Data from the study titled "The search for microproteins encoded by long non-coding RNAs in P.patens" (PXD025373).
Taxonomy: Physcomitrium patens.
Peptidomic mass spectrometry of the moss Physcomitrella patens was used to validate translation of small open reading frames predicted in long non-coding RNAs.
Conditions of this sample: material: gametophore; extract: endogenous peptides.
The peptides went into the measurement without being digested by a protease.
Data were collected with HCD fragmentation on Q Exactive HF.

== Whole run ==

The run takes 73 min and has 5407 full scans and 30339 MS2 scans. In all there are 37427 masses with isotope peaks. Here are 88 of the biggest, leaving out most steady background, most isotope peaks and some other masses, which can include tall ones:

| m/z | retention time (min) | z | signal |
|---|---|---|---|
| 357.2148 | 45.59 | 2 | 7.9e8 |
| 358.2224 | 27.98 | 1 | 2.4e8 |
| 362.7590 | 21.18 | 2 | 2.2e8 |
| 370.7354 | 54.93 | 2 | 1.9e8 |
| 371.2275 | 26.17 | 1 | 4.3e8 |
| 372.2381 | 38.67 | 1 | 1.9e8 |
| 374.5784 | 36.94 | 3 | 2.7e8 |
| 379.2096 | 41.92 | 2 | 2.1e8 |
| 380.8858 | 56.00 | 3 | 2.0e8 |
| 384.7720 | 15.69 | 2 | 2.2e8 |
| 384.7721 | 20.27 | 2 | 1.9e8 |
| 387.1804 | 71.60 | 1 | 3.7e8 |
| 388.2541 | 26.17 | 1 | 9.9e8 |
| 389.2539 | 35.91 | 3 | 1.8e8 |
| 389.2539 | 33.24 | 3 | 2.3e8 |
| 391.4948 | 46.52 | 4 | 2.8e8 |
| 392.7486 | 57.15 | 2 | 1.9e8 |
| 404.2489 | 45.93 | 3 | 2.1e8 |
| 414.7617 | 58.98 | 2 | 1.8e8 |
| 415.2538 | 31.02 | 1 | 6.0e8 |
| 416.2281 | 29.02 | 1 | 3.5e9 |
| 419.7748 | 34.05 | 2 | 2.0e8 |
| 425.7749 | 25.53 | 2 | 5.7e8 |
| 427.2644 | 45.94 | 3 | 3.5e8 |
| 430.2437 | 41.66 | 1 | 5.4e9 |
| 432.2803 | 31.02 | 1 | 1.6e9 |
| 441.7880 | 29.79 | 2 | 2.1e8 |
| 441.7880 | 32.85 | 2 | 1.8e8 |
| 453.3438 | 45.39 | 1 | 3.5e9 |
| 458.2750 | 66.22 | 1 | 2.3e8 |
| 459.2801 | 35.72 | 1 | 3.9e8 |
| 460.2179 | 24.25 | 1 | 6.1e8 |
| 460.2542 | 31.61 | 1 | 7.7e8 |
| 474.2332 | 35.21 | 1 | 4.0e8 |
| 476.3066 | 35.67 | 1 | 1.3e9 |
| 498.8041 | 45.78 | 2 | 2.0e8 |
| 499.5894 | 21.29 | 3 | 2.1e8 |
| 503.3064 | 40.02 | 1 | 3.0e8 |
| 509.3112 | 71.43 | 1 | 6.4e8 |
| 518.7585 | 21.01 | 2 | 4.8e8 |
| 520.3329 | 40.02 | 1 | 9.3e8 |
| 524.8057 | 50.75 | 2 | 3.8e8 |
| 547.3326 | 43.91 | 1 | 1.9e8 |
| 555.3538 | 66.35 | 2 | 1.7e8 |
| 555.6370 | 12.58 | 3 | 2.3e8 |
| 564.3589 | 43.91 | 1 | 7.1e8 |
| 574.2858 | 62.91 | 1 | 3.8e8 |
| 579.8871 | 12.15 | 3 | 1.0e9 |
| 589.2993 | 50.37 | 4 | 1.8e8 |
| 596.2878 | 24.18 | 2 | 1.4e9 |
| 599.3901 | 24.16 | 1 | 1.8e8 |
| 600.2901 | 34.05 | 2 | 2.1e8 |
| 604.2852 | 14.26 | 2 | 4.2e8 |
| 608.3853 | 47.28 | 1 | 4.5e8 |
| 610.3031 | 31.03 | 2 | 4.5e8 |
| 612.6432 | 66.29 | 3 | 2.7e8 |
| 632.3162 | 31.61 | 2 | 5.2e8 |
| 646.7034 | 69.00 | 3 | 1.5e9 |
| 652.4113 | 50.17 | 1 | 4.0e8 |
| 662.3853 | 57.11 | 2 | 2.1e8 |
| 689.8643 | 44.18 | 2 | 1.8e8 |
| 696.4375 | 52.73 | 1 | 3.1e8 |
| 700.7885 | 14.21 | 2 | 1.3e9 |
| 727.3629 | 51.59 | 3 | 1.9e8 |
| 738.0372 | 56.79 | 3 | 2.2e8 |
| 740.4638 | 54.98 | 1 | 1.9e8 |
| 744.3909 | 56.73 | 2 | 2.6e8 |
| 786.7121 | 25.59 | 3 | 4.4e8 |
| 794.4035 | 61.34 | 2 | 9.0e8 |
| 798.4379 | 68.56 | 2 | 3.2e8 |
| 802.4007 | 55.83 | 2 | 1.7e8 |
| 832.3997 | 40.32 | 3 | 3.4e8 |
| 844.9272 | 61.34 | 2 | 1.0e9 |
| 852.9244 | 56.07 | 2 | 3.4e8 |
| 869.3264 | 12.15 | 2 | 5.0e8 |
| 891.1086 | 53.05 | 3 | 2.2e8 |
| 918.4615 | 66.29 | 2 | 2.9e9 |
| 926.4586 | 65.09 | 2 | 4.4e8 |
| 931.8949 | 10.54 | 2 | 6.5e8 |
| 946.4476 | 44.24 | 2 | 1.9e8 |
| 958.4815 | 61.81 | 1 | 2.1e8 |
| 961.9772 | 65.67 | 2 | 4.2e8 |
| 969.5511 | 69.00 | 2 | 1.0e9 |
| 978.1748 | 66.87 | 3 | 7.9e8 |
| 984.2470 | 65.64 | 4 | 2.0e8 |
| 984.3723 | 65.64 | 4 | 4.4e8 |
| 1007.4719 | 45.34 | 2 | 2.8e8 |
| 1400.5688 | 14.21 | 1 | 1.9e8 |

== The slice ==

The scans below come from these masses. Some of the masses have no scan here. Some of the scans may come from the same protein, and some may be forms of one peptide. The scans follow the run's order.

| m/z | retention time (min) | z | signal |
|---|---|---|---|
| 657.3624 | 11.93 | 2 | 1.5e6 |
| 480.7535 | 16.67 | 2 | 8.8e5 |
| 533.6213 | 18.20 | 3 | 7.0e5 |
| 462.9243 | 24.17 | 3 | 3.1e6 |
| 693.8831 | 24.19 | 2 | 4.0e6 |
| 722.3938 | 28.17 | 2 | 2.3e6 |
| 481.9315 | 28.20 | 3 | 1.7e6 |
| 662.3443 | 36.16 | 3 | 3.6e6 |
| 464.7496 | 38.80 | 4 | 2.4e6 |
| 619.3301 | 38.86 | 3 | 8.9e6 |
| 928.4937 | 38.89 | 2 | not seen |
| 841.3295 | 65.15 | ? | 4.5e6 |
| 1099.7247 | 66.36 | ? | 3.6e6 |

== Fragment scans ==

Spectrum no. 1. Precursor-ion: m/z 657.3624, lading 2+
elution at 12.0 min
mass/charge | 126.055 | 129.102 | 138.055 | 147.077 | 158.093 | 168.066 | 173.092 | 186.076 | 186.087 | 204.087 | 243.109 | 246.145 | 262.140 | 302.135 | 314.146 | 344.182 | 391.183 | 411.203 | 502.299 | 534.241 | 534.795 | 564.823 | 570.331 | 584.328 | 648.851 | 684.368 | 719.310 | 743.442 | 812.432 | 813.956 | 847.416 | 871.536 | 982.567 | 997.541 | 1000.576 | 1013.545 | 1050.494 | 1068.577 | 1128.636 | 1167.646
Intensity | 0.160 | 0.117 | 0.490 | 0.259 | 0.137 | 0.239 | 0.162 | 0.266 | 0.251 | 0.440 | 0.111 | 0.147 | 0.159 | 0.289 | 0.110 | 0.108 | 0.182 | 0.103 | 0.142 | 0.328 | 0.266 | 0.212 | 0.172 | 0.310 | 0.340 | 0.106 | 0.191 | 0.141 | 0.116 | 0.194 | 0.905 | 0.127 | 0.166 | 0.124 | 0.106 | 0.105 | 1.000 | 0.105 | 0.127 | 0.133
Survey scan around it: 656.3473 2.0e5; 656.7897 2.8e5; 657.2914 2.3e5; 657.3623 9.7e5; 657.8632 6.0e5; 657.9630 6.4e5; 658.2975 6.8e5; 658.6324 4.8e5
Ions assigned:
147.077 → y_1
246.145 → y_2
502.299 → y_5
743.442 → y_7
871.536 → y_8
1000.576 → y_9
1128.636 → y_11
564.823 → y_11²⁺
186.087 → b_2
243.109 → b_3
314.146 → b_4
684.368 → b_7
812.432 → b_8
997.541 → b_10
1068.577 → b_11
534.795 → b_11²⁺
1167.646 → b_12
584.328 → b_12²⁺
982.567 → y_9-H2O
158.093 → a_2
648.851 → parent-NH3²⁺
Top candidate: NAGAEKLQGKAVQ, probability 99%

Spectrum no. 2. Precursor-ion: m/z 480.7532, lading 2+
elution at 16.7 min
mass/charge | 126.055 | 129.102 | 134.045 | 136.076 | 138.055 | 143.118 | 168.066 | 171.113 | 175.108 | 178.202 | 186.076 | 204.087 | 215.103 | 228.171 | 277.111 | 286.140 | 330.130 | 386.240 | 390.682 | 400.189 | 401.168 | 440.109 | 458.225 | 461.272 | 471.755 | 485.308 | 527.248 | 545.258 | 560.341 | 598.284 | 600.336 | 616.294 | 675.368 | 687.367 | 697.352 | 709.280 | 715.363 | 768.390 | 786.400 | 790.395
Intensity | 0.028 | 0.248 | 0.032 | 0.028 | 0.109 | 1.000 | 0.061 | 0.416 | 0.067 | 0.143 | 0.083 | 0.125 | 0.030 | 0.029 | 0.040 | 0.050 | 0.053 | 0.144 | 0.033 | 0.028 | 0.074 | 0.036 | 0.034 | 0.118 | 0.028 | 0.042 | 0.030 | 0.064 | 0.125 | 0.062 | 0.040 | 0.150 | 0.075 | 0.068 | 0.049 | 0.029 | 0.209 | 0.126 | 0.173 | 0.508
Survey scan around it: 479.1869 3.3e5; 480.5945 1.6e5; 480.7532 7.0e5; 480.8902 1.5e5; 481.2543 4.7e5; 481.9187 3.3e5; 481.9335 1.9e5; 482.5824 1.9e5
Ions assigned:
175.108 → y_2
461.272 → y_5
560.341 → y_6
675.368 → y_7
790.395 → y_8
171.113 → b_2
286.140 → b_3
401.168 → b_4
715.363 → b_7
786.400 → b_8
697.352 → b_7-H2O
768.390 → b_8-H2O
143.118 → a_2
687.367 → a_7
215.103 → int. VD
228.171 → int. VK
330.130 → int. VDD
386.240 → int. VKSA
458.225 → int. DDVK
Top candidate: AVDDVKSAVG, probability 98%

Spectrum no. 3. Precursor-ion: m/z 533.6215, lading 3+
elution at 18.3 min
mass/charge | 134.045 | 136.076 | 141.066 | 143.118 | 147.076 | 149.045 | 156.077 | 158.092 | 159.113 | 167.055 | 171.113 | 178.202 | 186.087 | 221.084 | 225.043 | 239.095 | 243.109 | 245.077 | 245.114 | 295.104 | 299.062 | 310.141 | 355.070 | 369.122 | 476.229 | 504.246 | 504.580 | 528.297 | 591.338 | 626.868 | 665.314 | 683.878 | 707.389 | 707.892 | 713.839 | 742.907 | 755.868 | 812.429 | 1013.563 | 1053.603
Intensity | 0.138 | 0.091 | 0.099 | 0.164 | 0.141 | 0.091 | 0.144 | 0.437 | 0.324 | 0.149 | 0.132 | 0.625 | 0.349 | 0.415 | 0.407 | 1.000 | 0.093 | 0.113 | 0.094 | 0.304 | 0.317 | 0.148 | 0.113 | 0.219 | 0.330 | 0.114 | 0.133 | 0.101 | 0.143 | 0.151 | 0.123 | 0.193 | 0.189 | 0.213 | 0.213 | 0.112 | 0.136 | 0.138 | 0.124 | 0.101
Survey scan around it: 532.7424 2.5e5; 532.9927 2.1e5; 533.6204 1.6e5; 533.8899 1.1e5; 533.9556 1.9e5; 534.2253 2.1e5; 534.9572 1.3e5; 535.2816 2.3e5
Compared with scan 1, this peptide measures about 285.13 Da heavier. Shared peaks include that scan's b_2, b_3 and b_8. Shifted by that mass, divided by the ion's charge: that scan's y_11²⁺ to 707.389 (y_14²⁺ here).
Ions assigned:
134.045 → y_1
707.389 → y_14²⁺
742.907 → y_15²⁺
186.087 → b_2
243.109 → b_3
812.429 → b_8
683.878 → b_14²⁺
158.092 → a_2
707.892 → y_14²⁺ isotope
Top candidate: NAGAEKLQGKAVQAVD, probability 90%

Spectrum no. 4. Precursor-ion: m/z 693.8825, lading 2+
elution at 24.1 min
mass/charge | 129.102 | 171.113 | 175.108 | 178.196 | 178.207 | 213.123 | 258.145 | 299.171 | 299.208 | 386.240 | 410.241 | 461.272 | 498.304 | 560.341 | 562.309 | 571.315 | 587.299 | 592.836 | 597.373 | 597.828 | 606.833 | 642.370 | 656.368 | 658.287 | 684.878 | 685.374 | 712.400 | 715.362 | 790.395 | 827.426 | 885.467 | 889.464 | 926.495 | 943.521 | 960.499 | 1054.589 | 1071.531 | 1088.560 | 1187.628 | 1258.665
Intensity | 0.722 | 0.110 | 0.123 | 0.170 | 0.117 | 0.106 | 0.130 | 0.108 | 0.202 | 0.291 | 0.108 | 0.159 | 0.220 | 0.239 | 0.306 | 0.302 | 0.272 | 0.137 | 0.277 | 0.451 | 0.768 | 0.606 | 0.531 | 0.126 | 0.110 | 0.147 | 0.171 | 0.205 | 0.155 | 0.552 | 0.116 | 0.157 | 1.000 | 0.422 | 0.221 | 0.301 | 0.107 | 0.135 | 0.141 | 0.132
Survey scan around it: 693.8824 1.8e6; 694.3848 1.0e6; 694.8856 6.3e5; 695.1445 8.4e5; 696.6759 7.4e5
Against scan 2, the neutral mass is about 426.26 Da heavier. The peaks in common include scan 2's y_2, y_5, y_6 and y_8. Shifted by that mass: that scan's b_2 to 597.373 (b_6 here), b_3 to 712.400 (b_7 here), b_4 to 827.426 (b_8 here).
Ions assigned:
175.108 → y_2
461.272 → y_5
560.341 → y_6
790.395 → y_8
889.464 → y_9
960.499 → y_10
1088.560 → y_11
1187.628 → y_12
1258.665 → y_13
299.208 → b_3
498.304 → b_5
597.373 → b_6
712.400 → b_7
827.426 → b_8
926.495 → b_9
1054.589 → b_10
571.315 → b_11²⁺
606.833 → b_12²⁺
656.368 → b_13²⁺
1071.531 → y_11-NH3
410.241 → b_4-NH3
562.309 → b_11-H2O²⁺
597.828 → b_12-H2O²⁺
684.878 → parent-H2O²⁺
685.374 → parent-NH3²⁺
171.113 → int. AV
258.145 → int. SAV
299.171 → int. AVQ
386.240 → int. VKSA
Top candidate: KAVQAVDDVKSAVG, probability 99%

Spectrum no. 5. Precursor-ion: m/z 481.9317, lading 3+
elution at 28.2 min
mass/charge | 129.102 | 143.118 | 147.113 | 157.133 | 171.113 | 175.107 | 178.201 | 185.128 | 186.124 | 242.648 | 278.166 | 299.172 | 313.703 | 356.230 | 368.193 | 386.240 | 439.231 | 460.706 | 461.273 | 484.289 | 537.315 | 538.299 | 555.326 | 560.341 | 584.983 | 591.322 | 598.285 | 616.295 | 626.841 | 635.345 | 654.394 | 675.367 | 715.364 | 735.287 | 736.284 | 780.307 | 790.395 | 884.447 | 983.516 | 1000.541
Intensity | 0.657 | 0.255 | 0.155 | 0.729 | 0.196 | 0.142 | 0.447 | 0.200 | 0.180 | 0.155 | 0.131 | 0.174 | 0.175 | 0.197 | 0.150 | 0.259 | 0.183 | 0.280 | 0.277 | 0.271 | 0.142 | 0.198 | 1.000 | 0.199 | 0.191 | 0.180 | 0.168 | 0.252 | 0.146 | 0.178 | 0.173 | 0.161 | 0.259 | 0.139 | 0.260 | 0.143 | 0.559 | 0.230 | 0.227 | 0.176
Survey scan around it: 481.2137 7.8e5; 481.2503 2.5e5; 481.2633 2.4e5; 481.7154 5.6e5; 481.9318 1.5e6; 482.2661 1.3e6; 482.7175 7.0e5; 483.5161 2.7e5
Against scan 4, the neutral mass is about 57.02 Da heavier. Shared peaks include scan 4's y_2, y_5, y_6 and y_8. Moved by the same mass: that scan's b_3 to 356.230 (b_4 here), b_5 to 555.326 (b_6 here), b_6 to 654.394 (b_7 here), b_8 to 884.447 (b_9 here), b_9 to 983.516 (b_10 here).
Ions assigned:
175.107 → y_2
461.273 → y_5
560.341 → y_6
675.367 → y_7
790.395 → y_8
186.124 → b_2
356.230 → b_4
484.289 → b_5
242.648 → b_5²⁺
555.326 → b_6
278.166 → b_6²⁺
654.394 → b_7
884.447 → b_9
983.516 → b_10
635.345 → b_13²⁺
537.315 → b_6-H2O
538.299 → b_6-NH3
143.118 → int. AV-CO
171.113 → int. AV
299.172 → int. AVQ
386.240 → int. VKSA
Top candidate: GKAVQAVDDVKSAVG, probability 99%

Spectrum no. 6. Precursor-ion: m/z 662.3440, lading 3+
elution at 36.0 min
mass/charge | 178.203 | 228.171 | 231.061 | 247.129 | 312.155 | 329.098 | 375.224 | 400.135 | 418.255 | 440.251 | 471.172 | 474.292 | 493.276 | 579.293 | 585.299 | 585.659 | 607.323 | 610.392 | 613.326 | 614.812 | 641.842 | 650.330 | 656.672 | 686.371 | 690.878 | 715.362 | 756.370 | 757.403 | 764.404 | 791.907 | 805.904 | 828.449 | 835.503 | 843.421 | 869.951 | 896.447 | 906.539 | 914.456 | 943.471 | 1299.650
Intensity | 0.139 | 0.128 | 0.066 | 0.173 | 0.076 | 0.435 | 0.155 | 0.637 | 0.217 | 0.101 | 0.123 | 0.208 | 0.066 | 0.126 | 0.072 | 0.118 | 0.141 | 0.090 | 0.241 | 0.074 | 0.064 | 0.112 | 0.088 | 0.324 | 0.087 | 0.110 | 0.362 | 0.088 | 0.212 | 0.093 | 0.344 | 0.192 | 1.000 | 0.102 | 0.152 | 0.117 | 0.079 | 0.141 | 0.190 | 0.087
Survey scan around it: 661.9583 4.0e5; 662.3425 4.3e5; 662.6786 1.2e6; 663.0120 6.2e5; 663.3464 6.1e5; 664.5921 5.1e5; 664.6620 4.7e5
Ions assigned:
247.129 → y_2
375.224 → y_3
474.292 → y_4
686.371 → y_6
757.403 → y_7
828.449 → y_8
943.471 → y_9
607.323 → y_12²⁺
764.404 → y_16²⁺
585.659 → y_18³⁺
231.061 → b_2
715.362 → b_7
843.421 → b_9
914.456 → b_10
579.293 → b_12²⁺
614.812 → b_13²⁺
1299.650 → b_14
650.330 → b_14²⁺
756.370 → b_16²⁺
805.904 → b_17²⁺
869.951 → b_18²⁺
896.447 → b_10-H2O
656.672 → parent-NH3³⁺
228.171 → int. VK
312.155 → int. PDV
440.251 → int. PDVK
Top candidate: DDVKSAVGAAKDAAPDVKVE, probability 99%

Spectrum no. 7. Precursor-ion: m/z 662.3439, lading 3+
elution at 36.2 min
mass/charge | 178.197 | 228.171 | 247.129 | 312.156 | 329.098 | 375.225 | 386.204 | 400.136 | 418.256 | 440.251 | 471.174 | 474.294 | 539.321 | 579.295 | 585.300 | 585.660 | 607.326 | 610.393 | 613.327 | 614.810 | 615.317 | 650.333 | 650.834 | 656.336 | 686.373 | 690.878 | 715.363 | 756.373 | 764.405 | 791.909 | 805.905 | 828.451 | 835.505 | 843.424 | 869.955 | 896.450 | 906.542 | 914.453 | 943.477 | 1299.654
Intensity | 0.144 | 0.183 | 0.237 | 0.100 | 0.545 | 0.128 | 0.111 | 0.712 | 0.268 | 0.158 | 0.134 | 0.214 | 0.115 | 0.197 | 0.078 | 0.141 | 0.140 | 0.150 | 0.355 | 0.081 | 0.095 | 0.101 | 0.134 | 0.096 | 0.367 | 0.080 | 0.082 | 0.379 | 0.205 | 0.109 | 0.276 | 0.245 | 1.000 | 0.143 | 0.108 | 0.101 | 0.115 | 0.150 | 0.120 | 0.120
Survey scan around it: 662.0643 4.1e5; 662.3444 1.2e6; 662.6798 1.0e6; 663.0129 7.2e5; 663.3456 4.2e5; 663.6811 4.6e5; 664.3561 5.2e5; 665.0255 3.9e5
Same precursor as scan 6 and at about the same time. The peaks in common include scan 6's y_3, y_4, y_6, y_8, y_9, y_12²⁺, y_16²⁺ and y_18³⁺.
Ions assigned:
247.129 → y_2
375.225 → y_3
474.294 → y_4
686.373 → y_6
828.451 → y_8
943.477 → y_9
607.326 → y_12²⁺
764.405 → y_16²⁺
585.660 → y_18³⁺
715.363 → b_7
843.424 → b_9
914.453 → b_10
579.295 → b_12²⁺
614.810 → b_13²⁺
1299.654 → b_14
650.333 → b_14²⁺
756.373 → b_16²⁺
805.905 → b_17²⁺
869.955 → b_18²⁺
896.450 → b_10-H2O
656.336 → parent-H2O³⁺
228.171 → int. VK
312.156 → int. PDV
386.204 → int. AAKD
440.251 → int. PDVK
539.321 → int. PDVKV
615.317 → b_13²⁺ isotope
650.834 → b_14²⁺ isotope
Top candidate: DDVKSAVGAAKDAAPDVKVE, probability 99%

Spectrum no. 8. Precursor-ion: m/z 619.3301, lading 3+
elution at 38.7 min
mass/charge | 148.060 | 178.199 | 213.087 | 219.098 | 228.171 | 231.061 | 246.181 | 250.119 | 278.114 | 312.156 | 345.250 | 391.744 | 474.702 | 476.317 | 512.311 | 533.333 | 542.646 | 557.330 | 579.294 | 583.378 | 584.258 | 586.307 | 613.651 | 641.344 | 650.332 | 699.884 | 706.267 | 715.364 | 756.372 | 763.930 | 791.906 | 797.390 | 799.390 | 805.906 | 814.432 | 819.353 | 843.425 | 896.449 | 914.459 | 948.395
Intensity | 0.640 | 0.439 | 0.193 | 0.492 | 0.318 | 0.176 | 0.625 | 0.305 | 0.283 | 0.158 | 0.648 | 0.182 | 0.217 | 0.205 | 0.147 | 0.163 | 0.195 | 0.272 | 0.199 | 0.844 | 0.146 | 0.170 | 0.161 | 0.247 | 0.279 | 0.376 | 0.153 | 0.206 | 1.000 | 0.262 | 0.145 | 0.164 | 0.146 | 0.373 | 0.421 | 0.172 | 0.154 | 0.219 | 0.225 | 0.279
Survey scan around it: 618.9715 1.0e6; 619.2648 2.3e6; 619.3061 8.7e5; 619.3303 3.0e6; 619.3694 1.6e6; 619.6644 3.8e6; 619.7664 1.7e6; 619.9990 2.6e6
Compared with scan 7, the neutral mass is about 129.04 Da lighter. Recurring here: that scan's b_7, b_9, b_10, b_12²⁺, b_14²⁺, b_16²⁺ and b_17²⁺. Shifted by that mass, divided by the ion's charge: that scan's y_3 to 246.181 (y_2 here), y_4 to 345.250 (y_3 here), y_6 to 557.330 (y_5 here), y_9 to 814.432 (y_8 here), y_16²⁺ to 699.884 (y_15²⁺ here).
Ions assigned:
246.181 → y_2
345.250 → y_3
557.330 → y_5
814.432 → y_8
699.884 → y_15²⁺
763.930 → y_16²⁺
542.646 → y_17³⁺
231.061 → b_2
715.364 → b_7
843.425 → b_9
914.459 → b_10
579.294 → b_12²⁺
650.332 → b_14²⁺
756.372 → b_16²⁺
805.906 → b_17²⁺
228.171 → y_2-H2O
896.449 → b_10-H2O
613.651 → parent-NH3³⁺
213.087 → int. PD
312.156 → int. PDV
Top candidate: DDVKSAVGAAKDAAPDVKV, probability 99%

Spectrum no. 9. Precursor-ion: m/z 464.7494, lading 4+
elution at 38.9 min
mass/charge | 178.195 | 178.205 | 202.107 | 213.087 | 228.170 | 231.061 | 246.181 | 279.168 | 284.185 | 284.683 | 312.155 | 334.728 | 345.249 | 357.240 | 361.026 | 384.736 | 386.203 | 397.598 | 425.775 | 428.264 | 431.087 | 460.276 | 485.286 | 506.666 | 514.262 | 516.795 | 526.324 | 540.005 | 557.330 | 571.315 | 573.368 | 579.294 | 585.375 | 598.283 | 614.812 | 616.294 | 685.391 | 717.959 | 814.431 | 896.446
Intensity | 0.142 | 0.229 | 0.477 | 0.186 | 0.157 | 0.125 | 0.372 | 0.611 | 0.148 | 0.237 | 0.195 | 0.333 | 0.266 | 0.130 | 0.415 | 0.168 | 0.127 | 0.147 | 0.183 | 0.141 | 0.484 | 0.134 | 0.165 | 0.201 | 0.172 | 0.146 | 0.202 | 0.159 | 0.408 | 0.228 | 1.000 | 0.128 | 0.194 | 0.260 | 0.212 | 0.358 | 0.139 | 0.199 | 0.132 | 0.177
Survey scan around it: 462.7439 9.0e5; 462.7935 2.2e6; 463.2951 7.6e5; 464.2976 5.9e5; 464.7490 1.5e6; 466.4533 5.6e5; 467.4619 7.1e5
The same neutral mass as scan 8, at another charge and at about the same time. Shared peaks include scan 8's b_2, b_12²⁺, y_2, y_3, y_5 and y_8.
Ions assigned:
246.181 → y_2
345.249 → y_3
460.276 → y_4
557.330 → y_5
279.168 → y_5²⁺
814.431 → y_8
571.315 → y_12²⁺
231.061 → b_2
616.294 → b_6
579.294 → b_12²⁺
614.812 → b_13²⁺
228.170 → y_2-H2O
598.283 → b_6-H2O
896.446 → b_10-H2O
312.155 → int. PDV
386.203 → int. AAKD
Top candidate: DDVKSAVGAAKDAAPDVKV, probability 99%

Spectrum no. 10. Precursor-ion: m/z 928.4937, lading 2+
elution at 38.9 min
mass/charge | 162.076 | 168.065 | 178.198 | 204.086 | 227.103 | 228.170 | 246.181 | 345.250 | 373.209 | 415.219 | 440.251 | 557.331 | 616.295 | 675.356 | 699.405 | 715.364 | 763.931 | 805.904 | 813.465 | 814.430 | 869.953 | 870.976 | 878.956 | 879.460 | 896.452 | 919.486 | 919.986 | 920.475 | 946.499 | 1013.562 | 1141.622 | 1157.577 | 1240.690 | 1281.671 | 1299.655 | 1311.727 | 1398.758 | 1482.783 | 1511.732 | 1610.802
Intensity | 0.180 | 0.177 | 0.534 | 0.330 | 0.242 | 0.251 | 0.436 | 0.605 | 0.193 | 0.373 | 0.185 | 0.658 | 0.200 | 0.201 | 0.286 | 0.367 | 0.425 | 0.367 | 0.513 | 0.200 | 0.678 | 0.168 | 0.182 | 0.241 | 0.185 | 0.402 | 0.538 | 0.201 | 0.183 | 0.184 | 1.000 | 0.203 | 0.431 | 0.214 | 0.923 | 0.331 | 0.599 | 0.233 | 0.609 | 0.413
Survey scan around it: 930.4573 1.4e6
The same neutral mass as scan 9, at another charge and at about the same time. Shared peaks include that scan's b_6, y_2, y_3, y_5 and y_8.
Ions assigned:
246.181 → y_2
345.250 → y_3
557.331 → y_5
699.405 → y_7
814.430 → y_8
1013.562 → y_10
1141.622 → y_12
1240.690 → y_13
1311.727 → y_14
1398.758 → y_15
763.931 → y_16²⁺
813.465 → y_17²⁺
870.976 → y_18²⁺
616.295 → b_6
715.364 → b_7
1157.577 → b_12
1299.655 → b_14
1511.732 → b_16
1610.802 → b_17
805.904 → b_17²⁺
869.953 → b_18²⁺
228.170 → y_2-H2O
896.452 → b_10-H2O
919.486 → parent-H2O²⁺
919.986 → parent-NH3²⁺
440.251 → int. PDVK
Top candidate: DDVKSAVGAAKDAAPDVKV, probability 99%

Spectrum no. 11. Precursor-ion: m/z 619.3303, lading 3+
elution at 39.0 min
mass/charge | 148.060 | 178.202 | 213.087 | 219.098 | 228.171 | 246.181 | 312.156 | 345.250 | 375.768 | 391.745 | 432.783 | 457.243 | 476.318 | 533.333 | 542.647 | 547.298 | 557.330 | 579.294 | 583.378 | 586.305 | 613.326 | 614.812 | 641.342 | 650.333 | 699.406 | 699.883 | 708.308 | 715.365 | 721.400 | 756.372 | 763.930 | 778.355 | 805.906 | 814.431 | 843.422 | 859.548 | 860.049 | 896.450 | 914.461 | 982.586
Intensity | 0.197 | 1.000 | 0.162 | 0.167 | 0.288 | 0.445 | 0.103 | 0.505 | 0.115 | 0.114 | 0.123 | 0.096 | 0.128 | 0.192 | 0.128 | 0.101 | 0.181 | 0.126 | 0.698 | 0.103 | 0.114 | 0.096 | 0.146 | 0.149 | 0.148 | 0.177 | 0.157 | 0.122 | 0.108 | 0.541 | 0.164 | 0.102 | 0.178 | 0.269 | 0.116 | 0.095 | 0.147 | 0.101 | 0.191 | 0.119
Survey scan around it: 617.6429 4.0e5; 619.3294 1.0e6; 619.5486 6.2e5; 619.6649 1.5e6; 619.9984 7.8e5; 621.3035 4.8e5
The same neutral mass as scan 9, at another charge and at about the same time. The peaks in common include that scan's b_12²⁺, b_13²⁺, y_2, y_3, y_5 and y_8.
Ions assigned:
246.181 → y_2
345.250 → y_3
557.330 → y_5
699.406 → y_7
814.431 → y_8
699.883 → y_15²⁺
763.930 → y_16²⁺
542.647 → y_17³⁺
715.365 → b_7
843.422 → b_9
914.461 → b_10
579.294 → b_12²⁺
614.812 → b_13²⁺
650.333 → b_14²⁺
756.372 → b_16²⁺
805.906 → b_17²⁺
228.171 → y_2-H2O
896.450 → b_10-H2O
613.326 → parent-H2O³⁺
213.087 → int. PD
312.156 → int. PDV
Top candidate: DDVKSAVGAAKDAAPDVKV, probability 99%

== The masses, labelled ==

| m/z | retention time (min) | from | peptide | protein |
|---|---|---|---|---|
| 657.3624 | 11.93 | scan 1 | NAGAEKLQGKAVQ | Uncharacterized protein (A9RXR2) |
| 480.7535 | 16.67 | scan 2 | AVDDVKSAVG | Uncharacterized protein (A9RXR2) |
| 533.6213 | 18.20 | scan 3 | NAGAEKLQGKAVQAVD | Uncharacterized protein (A9RXR2) |
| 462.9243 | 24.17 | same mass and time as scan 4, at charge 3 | KAVQAVDDVKSAVG | Uncharacterized protein (A9RXR2) |
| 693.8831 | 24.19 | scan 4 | KAVQAVDDVKSAVG | Uncharacterized protein (A9RXR2) |
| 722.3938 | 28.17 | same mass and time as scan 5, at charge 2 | GKAVQAVDDVKSAVG | Uncharacterized protein (A9RXR2) |
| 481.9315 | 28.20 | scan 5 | GKAVQAVDDVKSAVG | Uncharacterized protein (A9RXR2) |
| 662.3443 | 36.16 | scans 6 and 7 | DDVKSAVGAAKDAAPDVKVE | Uncharacterized protein (A9RXR2) |
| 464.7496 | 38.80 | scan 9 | DDVKSAVGAAKDAAPDVKV | Uncharacterized protein (A9RXR2) |
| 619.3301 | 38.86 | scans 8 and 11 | DDVKSAVGAAKDAAPDVKV | Uncharacterized protein (A9RXR2) |
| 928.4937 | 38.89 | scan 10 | DDVKSAVGAAKDAAPDVKV | Uncharacterized protein (A9RXR2) |
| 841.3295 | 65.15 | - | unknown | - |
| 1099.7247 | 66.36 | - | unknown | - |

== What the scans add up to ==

- Scans 1, 2, 3, 4, 5, 6, 7, 8, 9, 10 and 11: 7 peptides of Uncharacterized protein (LOC112291085, A9RXR2). These scans cover residues 230-264 of its 306 residues.